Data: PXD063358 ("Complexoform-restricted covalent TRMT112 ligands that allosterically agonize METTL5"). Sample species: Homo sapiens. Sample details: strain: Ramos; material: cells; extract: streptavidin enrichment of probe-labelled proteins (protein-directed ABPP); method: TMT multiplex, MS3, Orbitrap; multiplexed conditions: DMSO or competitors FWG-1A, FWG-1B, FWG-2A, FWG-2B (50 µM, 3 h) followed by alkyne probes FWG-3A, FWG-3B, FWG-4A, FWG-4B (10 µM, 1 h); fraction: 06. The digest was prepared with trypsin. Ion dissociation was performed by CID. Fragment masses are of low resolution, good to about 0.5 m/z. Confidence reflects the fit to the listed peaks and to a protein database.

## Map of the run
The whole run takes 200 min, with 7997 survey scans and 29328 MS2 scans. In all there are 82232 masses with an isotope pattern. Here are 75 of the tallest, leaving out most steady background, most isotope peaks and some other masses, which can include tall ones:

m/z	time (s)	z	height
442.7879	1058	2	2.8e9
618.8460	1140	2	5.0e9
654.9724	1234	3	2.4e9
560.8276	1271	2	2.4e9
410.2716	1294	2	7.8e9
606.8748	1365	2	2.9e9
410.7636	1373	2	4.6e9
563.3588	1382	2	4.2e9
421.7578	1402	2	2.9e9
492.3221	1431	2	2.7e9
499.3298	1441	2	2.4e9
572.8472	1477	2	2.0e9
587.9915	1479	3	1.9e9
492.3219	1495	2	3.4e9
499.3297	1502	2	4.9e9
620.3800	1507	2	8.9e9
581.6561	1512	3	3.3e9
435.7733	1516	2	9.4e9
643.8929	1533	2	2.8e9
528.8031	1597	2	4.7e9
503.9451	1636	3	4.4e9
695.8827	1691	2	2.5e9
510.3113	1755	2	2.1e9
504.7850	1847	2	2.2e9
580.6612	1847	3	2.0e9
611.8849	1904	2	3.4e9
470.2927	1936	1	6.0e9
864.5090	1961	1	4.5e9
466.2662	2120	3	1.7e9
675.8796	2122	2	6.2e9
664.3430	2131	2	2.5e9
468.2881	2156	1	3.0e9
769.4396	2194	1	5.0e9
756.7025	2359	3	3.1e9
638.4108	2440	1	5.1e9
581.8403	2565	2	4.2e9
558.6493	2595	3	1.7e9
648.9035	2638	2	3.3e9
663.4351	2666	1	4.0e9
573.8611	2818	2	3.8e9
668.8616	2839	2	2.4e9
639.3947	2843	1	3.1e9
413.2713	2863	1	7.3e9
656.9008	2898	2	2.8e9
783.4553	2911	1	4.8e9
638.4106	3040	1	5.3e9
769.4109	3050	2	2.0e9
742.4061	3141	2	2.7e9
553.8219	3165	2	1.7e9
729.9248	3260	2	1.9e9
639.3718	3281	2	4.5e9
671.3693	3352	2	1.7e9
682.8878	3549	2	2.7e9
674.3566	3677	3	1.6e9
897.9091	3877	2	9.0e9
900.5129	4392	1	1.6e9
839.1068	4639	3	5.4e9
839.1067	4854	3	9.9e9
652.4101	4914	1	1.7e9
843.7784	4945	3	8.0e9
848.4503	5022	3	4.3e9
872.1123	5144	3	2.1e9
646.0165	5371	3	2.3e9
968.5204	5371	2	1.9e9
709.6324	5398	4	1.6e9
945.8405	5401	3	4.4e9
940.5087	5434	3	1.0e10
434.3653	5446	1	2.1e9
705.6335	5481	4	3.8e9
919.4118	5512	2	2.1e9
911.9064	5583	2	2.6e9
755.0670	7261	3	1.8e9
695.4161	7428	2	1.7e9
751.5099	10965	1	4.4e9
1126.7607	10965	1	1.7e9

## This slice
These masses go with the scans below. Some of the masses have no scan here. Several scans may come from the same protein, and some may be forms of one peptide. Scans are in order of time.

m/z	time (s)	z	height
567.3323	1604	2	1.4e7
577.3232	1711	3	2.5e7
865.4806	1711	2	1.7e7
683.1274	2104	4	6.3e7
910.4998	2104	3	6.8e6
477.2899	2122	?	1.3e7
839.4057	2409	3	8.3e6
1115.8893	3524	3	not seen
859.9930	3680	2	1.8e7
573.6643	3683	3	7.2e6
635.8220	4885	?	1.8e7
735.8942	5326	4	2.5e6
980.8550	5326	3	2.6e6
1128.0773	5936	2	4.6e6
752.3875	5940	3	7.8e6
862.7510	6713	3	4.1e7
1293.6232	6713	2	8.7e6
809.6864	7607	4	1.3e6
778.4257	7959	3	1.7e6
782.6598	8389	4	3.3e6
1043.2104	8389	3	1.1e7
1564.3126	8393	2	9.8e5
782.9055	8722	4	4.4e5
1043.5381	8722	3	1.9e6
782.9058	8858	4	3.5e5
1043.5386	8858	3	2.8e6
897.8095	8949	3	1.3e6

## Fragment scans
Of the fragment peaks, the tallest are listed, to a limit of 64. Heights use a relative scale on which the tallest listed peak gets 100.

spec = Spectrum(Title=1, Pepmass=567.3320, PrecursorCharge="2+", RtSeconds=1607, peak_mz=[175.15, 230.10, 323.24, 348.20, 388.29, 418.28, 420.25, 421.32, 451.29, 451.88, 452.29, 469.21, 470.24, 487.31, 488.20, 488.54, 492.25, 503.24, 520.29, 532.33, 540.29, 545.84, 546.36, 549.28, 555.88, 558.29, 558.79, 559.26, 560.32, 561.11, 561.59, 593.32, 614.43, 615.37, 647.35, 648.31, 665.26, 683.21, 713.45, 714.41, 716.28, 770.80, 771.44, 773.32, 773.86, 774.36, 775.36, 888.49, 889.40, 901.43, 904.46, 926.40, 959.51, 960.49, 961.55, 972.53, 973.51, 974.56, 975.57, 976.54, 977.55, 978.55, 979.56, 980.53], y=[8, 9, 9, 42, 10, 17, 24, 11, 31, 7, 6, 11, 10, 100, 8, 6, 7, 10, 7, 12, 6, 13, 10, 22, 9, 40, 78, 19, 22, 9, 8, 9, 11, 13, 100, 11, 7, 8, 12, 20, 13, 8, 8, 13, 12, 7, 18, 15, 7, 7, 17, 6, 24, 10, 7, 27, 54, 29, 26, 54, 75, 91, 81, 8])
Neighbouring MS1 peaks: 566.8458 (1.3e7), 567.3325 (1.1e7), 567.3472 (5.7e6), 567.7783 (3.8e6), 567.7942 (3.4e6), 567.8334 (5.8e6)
Peptide call: (+304.21)-INDQLAR (0.95)
Protein: m7GpppN-mRNA hydrolase (DCP2, Q8IU60)
Ion assignments: y1 = 175.15, y4 = 487.31, y6 = 716.28, b1 = 418.28, b2 = 532.33, b3 = 647.35, b4 = 775.36, b5 = 888.49, b6 = 959.51, precursor-H2O++ = 558.79, y4 M+1 = 488.20, b3 M+1 = 648.31, b5 M+1 = 889.40, b6 M+1 = 960.49

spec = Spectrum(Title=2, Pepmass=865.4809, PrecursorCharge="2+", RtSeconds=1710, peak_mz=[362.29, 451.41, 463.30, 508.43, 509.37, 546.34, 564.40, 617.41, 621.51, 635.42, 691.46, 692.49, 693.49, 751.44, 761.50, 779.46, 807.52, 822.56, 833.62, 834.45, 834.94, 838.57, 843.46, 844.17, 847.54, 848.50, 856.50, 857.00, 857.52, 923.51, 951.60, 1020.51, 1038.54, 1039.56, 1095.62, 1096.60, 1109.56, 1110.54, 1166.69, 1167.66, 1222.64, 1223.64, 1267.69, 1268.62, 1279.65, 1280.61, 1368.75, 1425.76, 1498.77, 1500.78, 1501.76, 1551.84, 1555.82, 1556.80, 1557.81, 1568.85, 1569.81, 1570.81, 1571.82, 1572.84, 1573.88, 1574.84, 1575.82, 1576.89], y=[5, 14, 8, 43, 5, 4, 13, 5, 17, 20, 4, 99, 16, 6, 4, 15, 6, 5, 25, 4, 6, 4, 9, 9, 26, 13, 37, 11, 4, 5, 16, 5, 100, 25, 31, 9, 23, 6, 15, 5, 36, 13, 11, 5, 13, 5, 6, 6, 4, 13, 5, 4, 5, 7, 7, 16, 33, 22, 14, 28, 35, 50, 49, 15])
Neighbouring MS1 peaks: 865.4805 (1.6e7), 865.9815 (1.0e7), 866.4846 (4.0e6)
Peptide call: (+304.21)-GTTAGSSGDALGK(+304.21) (0.99)
Protein: Transcription factor E2-alpha (TCF3, P15923)
Ion assignments: y1 = 451.41, y2 = 508.43, y3 = 621.51, y4 = 692.49, y5 = 807.52, y7 = 951.60, y9 = 1095.62, y10 = 1166.69, y11 = 1267.69, y12 = 1368.75, b1 = 362.29, b2 = 463.30, b3 = 564.40, b4 = 635.42, b6 = 779.46, b8 = 923.51, b10 = 1109.56, b11 = 1222.64, b12 = 1279.65, y6-NH3 = 847.54, b3-H2O = 546.34, b4-H2O = 617.41, b6-H2O = 761.50, a6 = 751.44, a7 = 838.57, y8 or b9 = 1038.54, precursor-H2O++ = 856.50, y2 M+1 = 509.37, y4 M+1 = 693.49, y9 M+1 = 1096.60, b10 M+1 = 1110.54, y10 M+1 = 1167.66, b11 M+1 = 1223.64, y11 M+1 = 1268.62, b12 M+1 = 1280.61

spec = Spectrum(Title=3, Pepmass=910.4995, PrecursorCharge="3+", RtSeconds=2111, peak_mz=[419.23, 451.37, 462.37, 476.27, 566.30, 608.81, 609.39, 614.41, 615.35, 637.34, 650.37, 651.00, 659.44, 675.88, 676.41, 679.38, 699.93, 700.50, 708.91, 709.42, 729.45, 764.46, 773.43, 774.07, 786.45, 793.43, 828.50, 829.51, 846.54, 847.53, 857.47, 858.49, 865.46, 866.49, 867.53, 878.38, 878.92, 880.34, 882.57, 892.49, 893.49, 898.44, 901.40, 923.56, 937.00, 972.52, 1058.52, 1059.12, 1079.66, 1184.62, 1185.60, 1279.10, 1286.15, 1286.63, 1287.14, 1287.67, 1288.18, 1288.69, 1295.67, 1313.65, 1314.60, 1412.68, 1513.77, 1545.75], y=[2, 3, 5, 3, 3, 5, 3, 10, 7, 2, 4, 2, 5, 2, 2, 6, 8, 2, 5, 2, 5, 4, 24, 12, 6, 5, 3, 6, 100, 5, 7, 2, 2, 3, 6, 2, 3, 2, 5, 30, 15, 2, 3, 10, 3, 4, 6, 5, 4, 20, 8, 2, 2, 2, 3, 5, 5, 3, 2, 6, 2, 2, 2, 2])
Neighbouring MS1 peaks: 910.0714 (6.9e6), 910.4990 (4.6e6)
Peptide call: (+304.21)-K(+304.21)ADGVHTVEPTEAGDYK(+304.21) (0.99)
Protein: Transmembrane emp24 domain-containing protein 1 (TMED1, Q13445)
Ion assignments: y1 = 451.37, y2 = 614.41, y3 = 729.45, y4 = 786.45, y5 = 857.47, y8 = 1184.62, y9 = 1313.65, y10 = 1412.68, y11 = 1513.77, b3 = 923.56, b3++ = 462.37, b5 = 1079.66, b8++ = 708.91, b9++ = 773.43, b12++ = 937.00, b13++ = 972.52, b15++ = 1058.52, y9-H2O = 1295.67, y5 M+1 = 858.49, y8 M+1 = 1185.60, y9 M+1 = 1314.60

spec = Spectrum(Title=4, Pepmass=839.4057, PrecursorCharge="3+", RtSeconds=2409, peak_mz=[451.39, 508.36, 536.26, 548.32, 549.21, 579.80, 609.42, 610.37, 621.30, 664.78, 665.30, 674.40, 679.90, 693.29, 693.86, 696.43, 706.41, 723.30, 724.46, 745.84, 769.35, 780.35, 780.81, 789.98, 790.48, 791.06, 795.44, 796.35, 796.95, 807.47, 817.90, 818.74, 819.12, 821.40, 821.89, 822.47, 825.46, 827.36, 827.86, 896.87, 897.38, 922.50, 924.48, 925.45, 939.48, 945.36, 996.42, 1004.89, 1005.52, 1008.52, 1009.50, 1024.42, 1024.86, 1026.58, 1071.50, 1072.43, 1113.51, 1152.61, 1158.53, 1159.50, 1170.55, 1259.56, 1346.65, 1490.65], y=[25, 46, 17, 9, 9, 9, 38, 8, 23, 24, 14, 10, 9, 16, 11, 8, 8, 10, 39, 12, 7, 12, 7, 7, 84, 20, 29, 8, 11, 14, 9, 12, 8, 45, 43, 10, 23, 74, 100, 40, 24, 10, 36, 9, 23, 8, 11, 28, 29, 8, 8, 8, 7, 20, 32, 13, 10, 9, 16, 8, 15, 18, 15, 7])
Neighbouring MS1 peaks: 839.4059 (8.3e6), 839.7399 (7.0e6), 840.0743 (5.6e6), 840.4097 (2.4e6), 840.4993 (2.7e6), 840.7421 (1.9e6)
Peptide call: (+304.21)-SC(+57.02)SGVEFSTSGSSNTDTGK(+304.21) (0.99)
Protein: Non-selective voltage-gated ion channel VDAC2 (VDAC2, P45880)
Ion assignments: y1 = 451.39, y2 = 508.36, y3 = 609.42, y4 = 724.46, y5 = 825.46, y6 = 939.48, y7 = 1026.58, y8 = 1113.51, y9 = 1170.55, y11++ = 679.90, y12++ = 723.30, y13++ = 796.95, b4 = 696.43, b5 = 795.44, b6 = 924.48, b7 = 1071.50, b8 = 1158.53, b9 = 1259.56, b10 = 1346.65, b12 = 1490.65, b12++ = 745.84, b15++ = 896.87, b17++ = 1004.89, y4-H2O = 706.41, y5-H2O = 807.47, y6-NH3 = 922.50, y7-H2O = 1008.52, y9-H2O = 1152.61, b10-H2O++ = 664.78, b13-H2O++ = 780.35, b18-H2O++ = 1024.42, b3-H2O or b9-H2O++ = 621.30, y3 M+1 = 610.37, b5 M+1 = 796.35, b6 M+1 = 925.45, b7 M+1 = 1072.43, b8 M+1 = 1159.50

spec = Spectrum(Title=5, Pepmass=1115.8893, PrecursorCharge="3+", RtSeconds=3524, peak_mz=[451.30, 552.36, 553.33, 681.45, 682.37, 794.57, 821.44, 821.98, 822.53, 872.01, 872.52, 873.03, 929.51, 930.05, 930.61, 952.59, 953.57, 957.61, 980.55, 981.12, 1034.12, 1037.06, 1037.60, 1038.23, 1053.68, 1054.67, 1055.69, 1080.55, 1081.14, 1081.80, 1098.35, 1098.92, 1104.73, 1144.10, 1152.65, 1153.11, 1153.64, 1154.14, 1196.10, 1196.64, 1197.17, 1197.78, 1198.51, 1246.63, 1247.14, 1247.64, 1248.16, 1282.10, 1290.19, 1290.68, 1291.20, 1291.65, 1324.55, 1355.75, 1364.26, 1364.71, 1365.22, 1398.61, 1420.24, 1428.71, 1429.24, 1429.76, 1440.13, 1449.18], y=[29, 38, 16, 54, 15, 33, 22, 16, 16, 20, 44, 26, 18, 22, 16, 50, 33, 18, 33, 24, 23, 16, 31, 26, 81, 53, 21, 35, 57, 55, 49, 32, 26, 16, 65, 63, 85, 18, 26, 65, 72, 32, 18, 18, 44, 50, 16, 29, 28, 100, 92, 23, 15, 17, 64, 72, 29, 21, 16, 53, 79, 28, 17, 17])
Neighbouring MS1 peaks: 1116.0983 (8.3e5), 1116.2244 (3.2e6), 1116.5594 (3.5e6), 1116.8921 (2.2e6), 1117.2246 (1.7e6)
Peptide call: SC(+57.02)SGVEFSTSGSSNTDTGK(+304.21)VTGTLETK(+304.21) (0.99)
Protein: Non-selective voltage-gated ion channel VDAC2 (VDAC2, P45880)
Ion assignments: y1 = 451.30, y2 = 552.36, y3 = 681.45, y4 = 794.57, y6 = 952.59, y7 = 1053.68, y10++ = 821.44, y12++ = 929.51, y13++ = 980.55, y14++ = 1037.06, y15++ = 1080.55, y17++ = 1153.11, y18++ = 1196.64, y19++ = 1247.14, y20++ = 1290.68, y22++ = 1428.71, y2 M+1 = 553.33, y3 M+1 = 682.37, y6 M+1 = 953.57, y7 M+1 = 1054.67

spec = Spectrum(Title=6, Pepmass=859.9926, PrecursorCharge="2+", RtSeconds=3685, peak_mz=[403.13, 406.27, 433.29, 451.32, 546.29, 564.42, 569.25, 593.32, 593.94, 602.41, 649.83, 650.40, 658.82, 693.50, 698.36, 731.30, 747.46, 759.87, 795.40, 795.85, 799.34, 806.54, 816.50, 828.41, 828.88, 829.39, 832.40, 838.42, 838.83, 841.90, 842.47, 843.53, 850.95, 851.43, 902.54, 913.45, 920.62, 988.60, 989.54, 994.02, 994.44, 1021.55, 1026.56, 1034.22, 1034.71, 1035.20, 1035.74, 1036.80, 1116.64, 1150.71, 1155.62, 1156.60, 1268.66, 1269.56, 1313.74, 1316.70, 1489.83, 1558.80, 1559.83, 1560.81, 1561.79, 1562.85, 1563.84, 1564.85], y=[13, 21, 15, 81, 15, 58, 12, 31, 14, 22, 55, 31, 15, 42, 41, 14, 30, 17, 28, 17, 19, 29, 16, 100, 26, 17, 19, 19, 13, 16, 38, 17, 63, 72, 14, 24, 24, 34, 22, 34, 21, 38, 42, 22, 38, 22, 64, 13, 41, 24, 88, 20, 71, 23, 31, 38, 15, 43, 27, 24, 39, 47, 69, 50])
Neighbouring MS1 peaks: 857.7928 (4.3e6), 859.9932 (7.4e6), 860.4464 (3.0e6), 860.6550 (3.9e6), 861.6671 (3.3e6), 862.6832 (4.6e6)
Peptide call: (+304.21)-TYETNLEIK(+304.21) (0.99)
Protein: NACHT, LRR and PYD domains-containing protein 7 (NLRP7, Q8WX94)
Ion assignments: y1 = 451.32, y2 = 564.42, y3 = 693.50, y4 = 806.54, y5 = 920.62, y6 = 1021.55, y7 = 1150.71, y8 = 1313.74, b1 = 406.27, b2 = 569.25, b3 = 698.36, b4 = 799.34, b5 = 913.45, b6 = 1026.56, b7 = 1155.62, b8 = 1268.66, y1-H2O = 433.29, y5-H2O = 902.54, precursor-H2O++ = 850.95, b7 M+1 = 1156.60, b8 M+1 = 1269.56

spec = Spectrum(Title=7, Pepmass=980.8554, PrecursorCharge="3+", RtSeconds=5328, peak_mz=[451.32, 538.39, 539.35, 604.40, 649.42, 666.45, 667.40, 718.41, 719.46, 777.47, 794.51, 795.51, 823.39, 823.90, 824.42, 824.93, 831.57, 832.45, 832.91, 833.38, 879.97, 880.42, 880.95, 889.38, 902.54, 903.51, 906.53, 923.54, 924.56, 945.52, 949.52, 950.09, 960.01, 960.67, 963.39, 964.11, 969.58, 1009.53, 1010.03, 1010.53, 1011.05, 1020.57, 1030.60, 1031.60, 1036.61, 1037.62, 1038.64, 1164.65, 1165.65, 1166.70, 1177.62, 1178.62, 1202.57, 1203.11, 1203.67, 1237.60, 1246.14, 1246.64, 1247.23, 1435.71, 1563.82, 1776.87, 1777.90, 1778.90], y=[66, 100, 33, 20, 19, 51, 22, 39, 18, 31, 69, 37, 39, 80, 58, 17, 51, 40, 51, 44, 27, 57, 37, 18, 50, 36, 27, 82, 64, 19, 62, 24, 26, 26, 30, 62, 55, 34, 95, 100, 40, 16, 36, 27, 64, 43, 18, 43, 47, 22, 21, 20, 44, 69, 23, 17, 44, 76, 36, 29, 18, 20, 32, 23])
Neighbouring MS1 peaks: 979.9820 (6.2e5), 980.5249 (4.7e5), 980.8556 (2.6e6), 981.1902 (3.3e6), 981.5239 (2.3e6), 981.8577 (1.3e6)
Peptide call: (+304.21)-DALNLAQM(+15.99)QEQTLQLEQQSK(+304.21) (0.99)
Protein: ATPase family AAA domain-containing protein 3A (ATAD3A, Q9NVI7) (or a close relative)
Ion assignments: y1 = 451.32, y2 = 538.39, y3 = 666.45, y4 = 794.51, y5 = 923.54, y6 = 1036.61, y7 = 1164.65, b3 = 604.40, b4 = 718.41, b5 = 831.57, b6 = 902.54, b7 = 1030.60, b8 = 1177.62, b12++ = 832.91, b13 = 1776.87, b13++ = 889.38, b15++ = 1010.03, b18++ = 1202.57, y3-NH3 = 649.42, y5-NH3 = 906.53, b13-H2O++ = 879.97, y2 M+1 = 539.35, y3 M+1 = 667.40, b4 M+1 = 719.46, y4 M+1 = 795.51, b6 M+1 = 903.51, b7 M+1 = 1031.60, y6 M+1 = 1037.62

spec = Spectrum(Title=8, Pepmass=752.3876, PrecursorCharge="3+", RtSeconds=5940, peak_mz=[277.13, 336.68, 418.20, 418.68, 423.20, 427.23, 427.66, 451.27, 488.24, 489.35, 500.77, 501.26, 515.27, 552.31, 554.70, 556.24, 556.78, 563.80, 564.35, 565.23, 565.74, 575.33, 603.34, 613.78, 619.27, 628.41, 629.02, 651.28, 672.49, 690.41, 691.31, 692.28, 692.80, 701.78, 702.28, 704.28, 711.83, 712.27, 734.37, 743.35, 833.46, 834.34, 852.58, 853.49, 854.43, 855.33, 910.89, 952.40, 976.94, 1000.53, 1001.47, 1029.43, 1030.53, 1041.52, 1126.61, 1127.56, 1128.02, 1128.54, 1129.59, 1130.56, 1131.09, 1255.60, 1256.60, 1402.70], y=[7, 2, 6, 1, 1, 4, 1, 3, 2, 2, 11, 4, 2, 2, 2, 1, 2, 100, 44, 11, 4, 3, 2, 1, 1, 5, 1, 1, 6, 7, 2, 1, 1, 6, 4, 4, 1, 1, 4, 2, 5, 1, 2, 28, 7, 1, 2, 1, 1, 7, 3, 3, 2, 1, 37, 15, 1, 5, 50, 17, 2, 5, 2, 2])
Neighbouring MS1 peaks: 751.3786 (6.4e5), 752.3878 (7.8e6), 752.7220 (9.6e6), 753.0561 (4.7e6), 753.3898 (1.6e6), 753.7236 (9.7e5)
Peptide call: (+304.21)-ALNSYFEPPVEESALER (0.99)
Protein: Tyrosyl-DNA phosphodiesterase 2 (TDP2, O95551)
Ion assignments: y5 = 575.33, y6 = 704.28, y7 = 833.46, y9 = 1029.43, y10 = 1126.61, y10++ = 563.80, y11 = 1255.60, y11++ = 628.41, y12 = 1402.70, y12++ = 701.78, b4 = 690.41, b5 = 853.49, b5++ = 427.23, b6 = 1000.53, b6++ = 500.77, b7 = 1129.59, b4-H2O = 672.49, b4 M+1 = 691.31, y7 M+1 = 834.34, b5 M+1 = 854.43, b6 M+1 = 1001.47, y9 M+1 = 1030.53, y10 M+1 = 1127.56, b7 M+1 = 1130.56, y11 M+1 = 1256.60

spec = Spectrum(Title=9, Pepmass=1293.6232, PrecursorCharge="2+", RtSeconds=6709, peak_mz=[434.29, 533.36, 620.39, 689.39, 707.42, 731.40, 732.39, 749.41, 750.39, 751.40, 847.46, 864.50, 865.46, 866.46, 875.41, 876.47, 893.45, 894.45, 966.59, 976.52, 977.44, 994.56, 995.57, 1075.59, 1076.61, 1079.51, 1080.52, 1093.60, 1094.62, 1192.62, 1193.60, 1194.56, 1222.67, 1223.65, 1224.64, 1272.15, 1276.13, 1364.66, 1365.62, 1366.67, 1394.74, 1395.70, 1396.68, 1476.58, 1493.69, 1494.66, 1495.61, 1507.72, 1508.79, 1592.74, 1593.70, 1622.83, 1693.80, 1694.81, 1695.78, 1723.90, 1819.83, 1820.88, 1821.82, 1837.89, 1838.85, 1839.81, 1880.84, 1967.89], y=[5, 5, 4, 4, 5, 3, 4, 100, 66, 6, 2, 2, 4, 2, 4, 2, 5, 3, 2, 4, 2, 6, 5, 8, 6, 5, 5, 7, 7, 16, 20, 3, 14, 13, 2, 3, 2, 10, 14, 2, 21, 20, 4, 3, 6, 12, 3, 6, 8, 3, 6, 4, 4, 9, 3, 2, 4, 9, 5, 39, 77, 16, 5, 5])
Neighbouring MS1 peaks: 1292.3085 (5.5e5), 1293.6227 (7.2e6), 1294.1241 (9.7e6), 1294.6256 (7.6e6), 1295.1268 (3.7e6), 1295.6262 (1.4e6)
Peptide call: (+304.21)-EVSSWTVEGDINTDPWAGYR (0.99)
Protein: Methionine aminopeptidase 1 (METAP1, P53582)
Ion assignments: y6 = 749.41, y7 = 864.50, y9 = 1079.51, y10 = 1192.62, y12 = 1364.66, y13 = 1493.69, y14 = 1592.74, y15 = 1693.80, b1 = 434.29, b2 = 533.36, b3 = 620.39, b4 = 707.42, b5 = 893.45, b6 = 994.56, b7 = 1093.60, b8 = 1222.67, b10 = 1394.74, b11 = 1507.72, b14 = 1837.89, y6-H2O = 731.40, y6-NH3 = 732.39, y13-NH3 = 1476.58, b4-H2O = 689.39, b5-H2O = 875.41, b6-H2O = 976.52, b7-H2O = 1075.59, b14-H2O = 1819.83, b14-NH3 = 1820.88, a5 = 865.46, a6 = 966.59, a13 = 1694.81, b5 M+1 = 894.45, b6-H2O M+1 = 977.44, b6 M+1 = 995.57, b8 M+1 = 1223.65, b10 M+1 = 1395.70, b14-NH3 M+1 = 1821.82

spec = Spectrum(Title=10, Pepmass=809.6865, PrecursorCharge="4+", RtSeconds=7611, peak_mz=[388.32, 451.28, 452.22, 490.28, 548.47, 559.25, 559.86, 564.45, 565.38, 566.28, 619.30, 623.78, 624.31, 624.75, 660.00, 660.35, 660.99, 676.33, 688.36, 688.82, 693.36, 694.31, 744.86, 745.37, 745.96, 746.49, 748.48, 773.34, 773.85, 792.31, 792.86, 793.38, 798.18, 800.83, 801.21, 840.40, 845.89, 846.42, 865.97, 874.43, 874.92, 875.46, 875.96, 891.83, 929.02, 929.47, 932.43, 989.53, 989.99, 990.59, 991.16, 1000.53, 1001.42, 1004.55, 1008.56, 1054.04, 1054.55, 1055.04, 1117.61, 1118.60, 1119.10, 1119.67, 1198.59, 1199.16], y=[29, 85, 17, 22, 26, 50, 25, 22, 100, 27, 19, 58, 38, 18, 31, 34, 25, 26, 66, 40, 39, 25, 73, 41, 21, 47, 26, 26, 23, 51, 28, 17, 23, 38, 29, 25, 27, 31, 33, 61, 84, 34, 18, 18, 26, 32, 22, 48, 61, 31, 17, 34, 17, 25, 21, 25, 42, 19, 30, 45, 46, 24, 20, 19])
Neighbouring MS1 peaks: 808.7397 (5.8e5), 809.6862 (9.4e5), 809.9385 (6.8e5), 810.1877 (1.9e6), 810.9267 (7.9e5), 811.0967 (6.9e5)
Peptide call: (+304.21)-VQTLEELEELGK(+304.21)EEC(+57.02)FQNK(+304.21) (0.99)
Protein: U3 small nucleolar RNA-associated protein 14 homolog A (UTP14A, Q9BVJ6)
Ion assignments: y1 = 451.28, y2 = 565.38, y3 = 693.36, y4 = 840.40, y5 = 1000.53, y9++ = 874.92, b4 = 746.49, b6 = 1004.55, b7 = 1117.61, b9++ = 688.36, b11++ = 773.34, b12++ = 989.99, b13++ = 1054.55, b14++ = 1119.10, b15++ = 1198.59, y3-NH3 = 676.33, b10++ or y13+++ = 744.86, y1 M+1 = 452.22, y2 M+1 = 566.28, y5 M+1 = 1001.42

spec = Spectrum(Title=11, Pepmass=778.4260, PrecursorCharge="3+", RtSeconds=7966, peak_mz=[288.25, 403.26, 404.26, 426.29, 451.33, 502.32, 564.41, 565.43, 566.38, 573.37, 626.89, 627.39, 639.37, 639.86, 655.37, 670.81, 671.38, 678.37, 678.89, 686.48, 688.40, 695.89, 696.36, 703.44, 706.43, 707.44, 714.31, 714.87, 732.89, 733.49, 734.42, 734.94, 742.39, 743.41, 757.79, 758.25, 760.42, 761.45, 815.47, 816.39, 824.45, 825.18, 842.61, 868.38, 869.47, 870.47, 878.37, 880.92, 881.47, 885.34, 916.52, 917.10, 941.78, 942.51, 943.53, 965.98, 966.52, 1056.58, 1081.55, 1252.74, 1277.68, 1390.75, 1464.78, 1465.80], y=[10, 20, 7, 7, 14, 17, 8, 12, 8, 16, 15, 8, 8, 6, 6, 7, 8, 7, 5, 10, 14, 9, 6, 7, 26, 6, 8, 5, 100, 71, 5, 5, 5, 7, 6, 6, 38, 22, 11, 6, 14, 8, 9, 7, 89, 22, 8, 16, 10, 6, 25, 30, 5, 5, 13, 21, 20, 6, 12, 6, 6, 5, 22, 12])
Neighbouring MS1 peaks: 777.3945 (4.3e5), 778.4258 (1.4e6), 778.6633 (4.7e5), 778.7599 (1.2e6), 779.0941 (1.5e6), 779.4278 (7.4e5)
Peptide call: (+304.21)-VSNTYPDPVIQELAVDLR (0.99)
Protein: Transport and Golgi organization protein 6 homolog (TANGO6, Q9C0B7)
Ion assignments: y2 = 288.25, y3 = 403.26, y4 = 502.32, y5 = 573.37, y6 = 686.48, y7 = 815.47, y8 = 943.53, y9 = 1056.58, y11 = 1252.74, y11++ = 626.89, y13 = 1464.78, y13++ = 732.89, b4 = 706.43, b5 = 869.47, b6 = 966.52, b7 = 1081.55, b9 = 1277.68, b9++ = 639.37, b10 = 1390.75, b10++ = 695.89, b12++ = 824.45, b13++ = 880.92, b14++ = 916.52, b4-H2O = 688.40, a4 = 678.37, b15++ or y17++ = 965.98, b4 M+1 = 707.44, y7 M+1 = 816.39, b5 M+1 = 870.47, y13 M+1 = 1465.80

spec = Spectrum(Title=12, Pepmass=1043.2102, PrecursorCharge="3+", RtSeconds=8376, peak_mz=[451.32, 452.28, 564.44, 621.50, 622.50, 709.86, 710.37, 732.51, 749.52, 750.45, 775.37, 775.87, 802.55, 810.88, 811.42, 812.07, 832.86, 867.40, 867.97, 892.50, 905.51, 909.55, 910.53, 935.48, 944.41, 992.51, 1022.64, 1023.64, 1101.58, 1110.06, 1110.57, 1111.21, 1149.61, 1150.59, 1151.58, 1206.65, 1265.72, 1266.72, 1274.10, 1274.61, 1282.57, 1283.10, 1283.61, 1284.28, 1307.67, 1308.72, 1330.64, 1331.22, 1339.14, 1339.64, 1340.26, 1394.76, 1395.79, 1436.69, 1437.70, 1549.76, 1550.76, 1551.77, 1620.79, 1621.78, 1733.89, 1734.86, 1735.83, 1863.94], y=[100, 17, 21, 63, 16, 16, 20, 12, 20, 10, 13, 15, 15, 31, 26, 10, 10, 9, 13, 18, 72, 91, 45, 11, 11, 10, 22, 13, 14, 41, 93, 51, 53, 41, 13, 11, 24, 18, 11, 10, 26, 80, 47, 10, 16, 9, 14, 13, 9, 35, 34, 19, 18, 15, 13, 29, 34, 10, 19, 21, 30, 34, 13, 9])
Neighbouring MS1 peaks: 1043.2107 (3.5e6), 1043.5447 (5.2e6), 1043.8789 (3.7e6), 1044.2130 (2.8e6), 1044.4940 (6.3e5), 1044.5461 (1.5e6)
Peptide call: (+304.21)-WNTDNTLGTEIAIEDQIC(+57.02)QGLK(+304.21) (0.99)
Protein: Non-selective voltage-gated ion channel VDAC2 (VDAC2, P45880)
Ion assignments: y1 = 451.32, y2 = 564.44, y3 = 621.50, y4 = 749.52, y5 = 909.55, y6 = 1022.64, y8 = 1265.72, y9 = 1394.76, b5 = 935.48, b7 = 1149.61, b8 = 1206.65, b9 = 1307.67, b10 = 1436.69, b11 = 1549.76, b11++ = 775.87, b12 = 1620.79, b12++ = 810.88, b13 = 1733.89, b13++ = 867.40, b17++ = 1110.06, b20++ = 1283.10, b21++ = 1339.64, y4-NH3 = 732.51, y5-NH3 = 892.50, y1 M+1 = 452.28, y3 M+1 = 622.50, y4 M+1 = 750.45, y5 M+1 = 910.53, y6 M+1 = 1023.64, y8 M+1 = 1266.72, b9 M+1 = 1308.72, y9 M+1 = 1395.79, b10 M+1 = 1437.70, b11 M+1 = 1550.76, b12 M+1 = 1621.78, b13 M+1 = 1734.86

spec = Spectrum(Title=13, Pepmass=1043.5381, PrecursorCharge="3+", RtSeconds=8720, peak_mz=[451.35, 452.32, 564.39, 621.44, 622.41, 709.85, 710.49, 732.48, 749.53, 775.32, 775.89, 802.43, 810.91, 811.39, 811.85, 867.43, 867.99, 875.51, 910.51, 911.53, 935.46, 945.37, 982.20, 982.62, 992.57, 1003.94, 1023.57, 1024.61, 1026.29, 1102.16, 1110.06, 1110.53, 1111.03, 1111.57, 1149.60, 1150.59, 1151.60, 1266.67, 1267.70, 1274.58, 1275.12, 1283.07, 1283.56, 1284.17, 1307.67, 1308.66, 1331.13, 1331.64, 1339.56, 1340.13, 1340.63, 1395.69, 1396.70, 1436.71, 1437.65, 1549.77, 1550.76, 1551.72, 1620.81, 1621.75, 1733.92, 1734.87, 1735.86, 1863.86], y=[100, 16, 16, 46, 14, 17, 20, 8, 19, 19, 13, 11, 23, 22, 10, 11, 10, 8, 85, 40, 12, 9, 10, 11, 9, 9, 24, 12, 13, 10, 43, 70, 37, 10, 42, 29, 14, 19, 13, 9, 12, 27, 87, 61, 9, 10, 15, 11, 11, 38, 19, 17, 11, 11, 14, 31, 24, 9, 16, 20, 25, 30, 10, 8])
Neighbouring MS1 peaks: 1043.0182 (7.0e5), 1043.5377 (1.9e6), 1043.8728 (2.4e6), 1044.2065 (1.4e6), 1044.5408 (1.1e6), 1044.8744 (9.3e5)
Against scan 12, the neutral mass is about 0.98 Da heavier. Shared peaks include that scan's b13, b13++, b17++, b20++, b21++, y1, y2 and y3.
Peptide call: (+304.21)-WNTDNTLGTEIAIEDQIC(+57.02)Q(+0.98)GLK(+304.21) (0.95)
Protein: Non-selective voltage-gated ion channel VDAC2 (VDAC2, P45880)
Ion assignments: y1 = 451.35, y2 = 564.39, y3 = 621.44, y5 = 910.51, y6 = 1023.57, y8 = 1266.67, y9 = 1395.69, b5 = 935.46, b7 = 1149.60, b9 = 1307.67, b10 = 1436.71, b11 = 1549.77, b11++ = 775.32, b12 = 1620.81, b12++ = 810.91, b13 = 1733.92, b13++ = 867.43, b17++ = 1110.53, b20++ = 1283.56, b21++ = 1340.13, y4-H2O = 732.48, y1 M+1 = 452.32, y3 M+1 = 622.41, y6 M+1 = 1024.61, b7 M+1 = 1150.59, y8 M+1 = 1267.70, y9 M+1 = 1396.70, b11 M+1 = 1550.76, b12 M+1 = 1621.75, b13 M+1 = 1734.87

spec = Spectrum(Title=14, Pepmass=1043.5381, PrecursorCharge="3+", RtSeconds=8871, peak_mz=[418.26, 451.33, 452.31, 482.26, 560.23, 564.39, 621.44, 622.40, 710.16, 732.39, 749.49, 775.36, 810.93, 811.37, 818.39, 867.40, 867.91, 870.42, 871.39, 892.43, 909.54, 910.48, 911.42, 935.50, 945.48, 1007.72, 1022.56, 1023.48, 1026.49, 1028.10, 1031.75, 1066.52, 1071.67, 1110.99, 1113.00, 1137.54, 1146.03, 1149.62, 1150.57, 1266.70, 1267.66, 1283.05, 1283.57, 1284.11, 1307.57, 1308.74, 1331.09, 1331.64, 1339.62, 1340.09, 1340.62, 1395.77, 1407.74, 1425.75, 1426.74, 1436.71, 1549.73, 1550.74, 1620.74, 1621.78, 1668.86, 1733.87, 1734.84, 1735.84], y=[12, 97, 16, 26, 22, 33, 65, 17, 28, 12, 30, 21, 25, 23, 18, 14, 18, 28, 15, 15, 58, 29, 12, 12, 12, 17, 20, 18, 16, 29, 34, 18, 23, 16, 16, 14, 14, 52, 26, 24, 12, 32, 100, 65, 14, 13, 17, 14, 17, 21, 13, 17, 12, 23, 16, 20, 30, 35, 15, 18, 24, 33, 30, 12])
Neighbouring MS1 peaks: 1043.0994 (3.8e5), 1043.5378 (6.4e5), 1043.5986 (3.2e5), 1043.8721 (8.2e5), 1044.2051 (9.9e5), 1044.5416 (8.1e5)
The same precursor as scan 13, but 3 min later. A modification may sit on another residue here, which would move the fragments between the two sites. The peaks in common include that scan's b13, b13++, b20++, y1, y2, y3, y8 and y9.
Peptide call: (+304.21)-WNTDNTLGTEIAIEDQ(+0.98)IC(+57.02)QGLK(+304.21) (0.90)
Protein: Non-selective voltage-gated ion channel VDAC2 (VDAC2, P45880)
Ion assignments: y1 = 451.33, y2 = 564.39, y3 = 621.44, y4 = 749.49, y5 = 909.54, y6 = 1022.56, y8 = 1266.70, y9 = 1395.77, b5 = 935.50, b7 = 1149.62, b9 = 1307.57, b10 = 1436.71, b11 = 1549.73, b11++ = 775.36, b12 = 1620.74, b12++ = 810.93, b13 = 1733.87, b13++ = 867.40, b20++ = 1283.57, b21++ = 1339.62, y1 M+1 = 452.31, y3 M+1 = 622.40, y5 M+1 = 910.48, b7 M+1 = 1150.57, y8 M+1 = 1267.66, b9 M+1 = 1308.74, b11 M+1 = 1550.74, b12 M+1 = 1621.78, b13 M+1 = 1734.84

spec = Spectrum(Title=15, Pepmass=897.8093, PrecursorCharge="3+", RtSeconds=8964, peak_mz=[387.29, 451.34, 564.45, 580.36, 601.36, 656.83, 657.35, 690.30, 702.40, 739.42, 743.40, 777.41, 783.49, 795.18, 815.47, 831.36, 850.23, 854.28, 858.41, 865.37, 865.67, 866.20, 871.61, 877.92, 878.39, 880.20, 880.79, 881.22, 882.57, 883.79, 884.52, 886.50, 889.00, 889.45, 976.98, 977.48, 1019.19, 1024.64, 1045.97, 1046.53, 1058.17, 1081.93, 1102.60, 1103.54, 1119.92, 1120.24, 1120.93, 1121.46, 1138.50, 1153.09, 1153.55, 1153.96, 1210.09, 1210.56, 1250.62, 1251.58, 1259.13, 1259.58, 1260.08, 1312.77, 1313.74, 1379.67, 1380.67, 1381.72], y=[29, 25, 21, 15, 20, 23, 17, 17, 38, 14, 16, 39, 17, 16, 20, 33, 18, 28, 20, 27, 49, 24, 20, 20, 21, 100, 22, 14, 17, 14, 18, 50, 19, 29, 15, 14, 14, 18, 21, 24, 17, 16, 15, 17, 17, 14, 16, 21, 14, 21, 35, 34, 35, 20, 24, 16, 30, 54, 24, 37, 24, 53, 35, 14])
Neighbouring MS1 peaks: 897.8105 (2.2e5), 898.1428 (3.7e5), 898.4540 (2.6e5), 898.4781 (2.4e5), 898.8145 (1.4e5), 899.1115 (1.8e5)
Peptide call: (+304.21)-TINQESC(+57.02)IEPLAESITDVLVR (0.90)
Protein: Induced myeloid leukemia cell differentiation protein Mcl-1 (MCL1, Q07820)
Ion assignments: y3 = 387.29, y5 = 601.36, y6 = 702.40, y7 = 815.47, y10 = 1102.60, y12 = 1312.77, y12++ = 656.83, y15++ = 858.41, b6 = 977.48, b8 = 1250.62, b9 = 1379.67, b12++ = 831.36, b16++ = 1046.53, b17++ = 1103.54, b18++ = 1153.55, b19++ = 1210.09, b20++ = 1259.58, y8-H2O = 884.52, b4-H2O = 743.40, b13-H2O++ = 886.50, b8 M+1 = 1251.58, y12 M+1 = 1313.74, b9 M+1 = 1380.67

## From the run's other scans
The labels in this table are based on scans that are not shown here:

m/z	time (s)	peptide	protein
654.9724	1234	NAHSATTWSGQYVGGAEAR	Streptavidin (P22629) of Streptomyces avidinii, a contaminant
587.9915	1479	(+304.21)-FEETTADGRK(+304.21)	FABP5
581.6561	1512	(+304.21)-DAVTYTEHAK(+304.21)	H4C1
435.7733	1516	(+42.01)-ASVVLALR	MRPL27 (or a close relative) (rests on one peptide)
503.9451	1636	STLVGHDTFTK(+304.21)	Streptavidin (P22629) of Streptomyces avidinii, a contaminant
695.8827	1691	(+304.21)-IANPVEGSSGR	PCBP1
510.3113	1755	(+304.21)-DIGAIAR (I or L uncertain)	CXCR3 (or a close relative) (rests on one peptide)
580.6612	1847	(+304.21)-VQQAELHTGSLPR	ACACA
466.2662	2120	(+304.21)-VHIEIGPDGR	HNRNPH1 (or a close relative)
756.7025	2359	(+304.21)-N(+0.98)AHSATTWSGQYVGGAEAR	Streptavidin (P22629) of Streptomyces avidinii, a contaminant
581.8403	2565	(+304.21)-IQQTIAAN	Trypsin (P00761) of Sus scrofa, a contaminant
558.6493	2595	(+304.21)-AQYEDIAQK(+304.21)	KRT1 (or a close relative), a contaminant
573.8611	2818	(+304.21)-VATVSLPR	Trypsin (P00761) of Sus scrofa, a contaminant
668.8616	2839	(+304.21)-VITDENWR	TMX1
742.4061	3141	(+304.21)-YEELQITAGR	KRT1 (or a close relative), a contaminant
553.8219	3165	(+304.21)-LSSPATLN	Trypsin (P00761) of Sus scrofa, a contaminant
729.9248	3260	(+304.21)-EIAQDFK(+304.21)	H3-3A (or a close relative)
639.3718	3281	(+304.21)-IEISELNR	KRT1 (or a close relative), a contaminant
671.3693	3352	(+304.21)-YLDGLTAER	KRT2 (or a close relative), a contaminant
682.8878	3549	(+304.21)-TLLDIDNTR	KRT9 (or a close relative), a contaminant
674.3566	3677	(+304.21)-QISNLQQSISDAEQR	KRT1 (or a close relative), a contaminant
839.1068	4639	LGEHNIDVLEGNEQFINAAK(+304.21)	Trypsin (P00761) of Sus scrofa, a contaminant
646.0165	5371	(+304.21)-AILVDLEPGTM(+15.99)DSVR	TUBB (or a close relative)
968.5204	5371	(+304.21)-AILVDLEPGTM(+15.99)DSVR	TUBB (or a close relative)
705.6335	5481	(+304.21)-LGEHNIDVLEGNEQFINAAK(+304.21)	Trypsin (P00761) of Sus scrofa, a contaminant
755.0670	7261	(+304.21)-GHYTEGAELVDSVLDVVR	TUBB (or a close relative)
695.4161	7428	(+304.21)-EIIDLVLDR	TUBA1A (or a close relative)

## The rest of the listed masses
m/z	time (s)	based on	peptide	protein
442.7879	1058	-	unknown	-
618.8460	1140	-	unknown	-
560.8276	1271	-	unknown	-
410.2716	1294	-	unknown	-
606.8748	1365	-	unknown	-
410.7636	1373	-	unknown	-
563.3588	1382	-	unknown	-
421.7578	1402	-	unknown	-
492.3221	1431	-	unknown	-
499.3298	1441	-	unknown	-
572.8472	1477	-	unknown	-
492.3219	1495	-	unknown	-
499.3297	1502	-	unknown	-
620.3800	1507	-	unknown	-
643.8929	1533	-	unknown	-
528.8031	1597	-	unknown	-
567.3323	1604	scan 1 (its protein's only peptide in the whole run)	(+304.21)-INDQLAR	DCP2 (rests on one peptide)
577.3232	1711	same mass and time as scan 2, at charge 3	(+304.21)-GTTAGSSGDALGK(+304.21)	TCF3
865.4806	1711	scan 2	(+304.21)-GTTAGSSGDALGK(+304.21)	TCF3
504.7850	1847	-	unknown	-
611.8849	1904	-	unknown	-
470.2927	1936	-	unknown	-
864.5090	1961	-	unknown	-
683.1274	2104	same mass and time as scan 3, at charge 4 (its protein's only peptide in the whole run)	(+304.21)-K(+304.21)ADGVHTVEPTEAGDYK(+304.21)	TMED1 (rests on one peptide)
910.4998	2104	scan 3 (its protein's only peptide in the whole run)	(+304.21)-K(+304.21)ADGVHTVEPTEAGDYK(+304.21)	TMED1 (rests on one peptide)
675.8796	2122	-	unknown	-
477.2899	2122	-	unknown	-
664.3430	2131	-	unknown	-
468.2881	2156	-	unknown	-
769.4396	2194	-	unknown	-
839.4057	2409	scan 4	(+304.21)-SC(+57.02)SGVEFSTSGSSNTDTGK(+304.21)	VDAC2
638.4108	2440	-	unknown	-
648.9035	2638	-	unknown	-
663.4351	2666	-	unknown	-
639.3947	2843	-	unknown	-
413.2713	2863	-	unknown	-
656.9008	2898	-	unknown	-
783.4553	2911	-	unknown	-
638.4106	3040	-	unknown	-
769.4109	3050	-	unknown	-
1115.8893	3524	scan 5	SC(+57.02)SGVEFSTSGSSNTDTGK(+304.21)VTGTLETK(+304.21)	VDAC2
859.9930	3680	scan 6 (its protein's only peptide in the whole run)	(+304.21)-TYETNLEIK(+304.21)	NLRP7 (rests on one peptide)
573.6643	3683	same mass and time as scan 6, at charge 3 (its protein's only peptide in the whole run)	(+304.21)-TYETNLEIK(+304.21)	NLRP7 (rests on one peptide)
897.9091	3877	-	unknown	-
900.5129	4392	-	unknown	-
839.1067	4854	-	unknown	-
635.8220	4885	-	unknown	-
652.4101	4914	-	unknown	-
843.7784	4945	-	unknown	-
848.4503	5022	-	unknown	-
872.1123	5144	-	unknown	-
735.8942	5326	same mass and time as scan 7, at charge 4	(+304.21)-DALNLAQM(+15.99)QEQTLQLEQQSK(+304.21)	ATAD3A (or a close relative)
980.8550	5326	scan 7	(+304.21)-DALNLAQM(+15.99)QEQTLQLEQQSK(+304.21)	ATAD3A (or a close relative)
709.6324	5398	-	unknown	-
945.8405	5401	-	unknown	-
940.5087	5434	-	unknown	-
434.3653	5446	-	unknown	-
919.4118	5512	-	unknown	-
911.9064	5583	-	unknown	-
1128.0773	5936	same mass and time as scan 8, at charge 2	(+304.21)-ALNSYFEPPVEESALER	TDP2
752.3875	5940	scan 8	(+304.21)-ALNSYFEPPVEESALER	TDP2
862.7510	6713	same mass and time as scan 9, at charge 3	(+304.21)-EVSSWTVEGDINTDPWAGYR	METAP1
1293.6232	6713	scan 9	(+304.21)-EVSSWTVEGDINTDPWAGYR	METAP1
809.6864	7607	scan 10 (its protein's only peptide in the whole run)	(+304.21)-VQTLEELEELGK(+304.21)EEC(+57.02)FQNK(+304.21)	UTP14A (rests on one peptide)
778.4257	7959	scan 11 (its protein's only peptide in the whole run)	(+304.21)-VSNTYPDPVIQELAVDLR	TANGO6 (rests on one peptide)
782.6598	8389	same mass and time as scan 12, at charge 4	(+304.21)-WNTDNTLGTEIAIEDQIC(+57.02)QGLK(+304.21)	VDAC2
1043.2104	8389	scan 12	(+304.21)-WNTDNTLGTEIAIEDQIC(+57.02)QGLK(+304.21)	VDAC2
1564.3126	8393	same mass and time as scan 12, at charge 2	(+304.21)-WNTDNTLGTEIAIEDQIC(+57.02)QGLK(+304.21)	VDAC2
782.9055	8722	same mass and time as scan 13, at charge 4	(+304.21)-WNTDNTLGTEIAIEDQIC(+57.02)Q(+0.98)GLK(+304.21)	VDAC2
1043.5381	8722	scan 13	(+304.21)-WNTDNTLGTEIAIEDQIC(+57.02)Q(+0.98)GLK(+304.21)	VDAC2
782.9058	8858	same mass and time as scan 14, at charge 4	(+304.21)-WNTDNTLGTEIAIEDQ(+0.98)IC(+57.02)QGLK(+304.21)	VDAC2
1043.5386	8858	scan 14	(+304.21)-WNTDNTLGTEIAIEDQ(+0.98)IC(+57.02)QGLK(+304.21)	VDAC2
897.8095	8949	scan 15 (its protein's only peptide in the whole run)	(+304.21)-TINQESC(+57.02)IEPLAESITDVLVR	MCL1 (rests on one peptide)
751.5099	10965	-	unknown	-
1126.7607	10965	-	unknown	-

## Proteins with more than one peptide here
- Scans 4, 5, 12, 13 and 14: 3 peptides of Non-selective voltage-gated ion channel VDAC2 (VDAC2, P45880). These scans cover residues 46-72 and 86-107 of its 294 residues.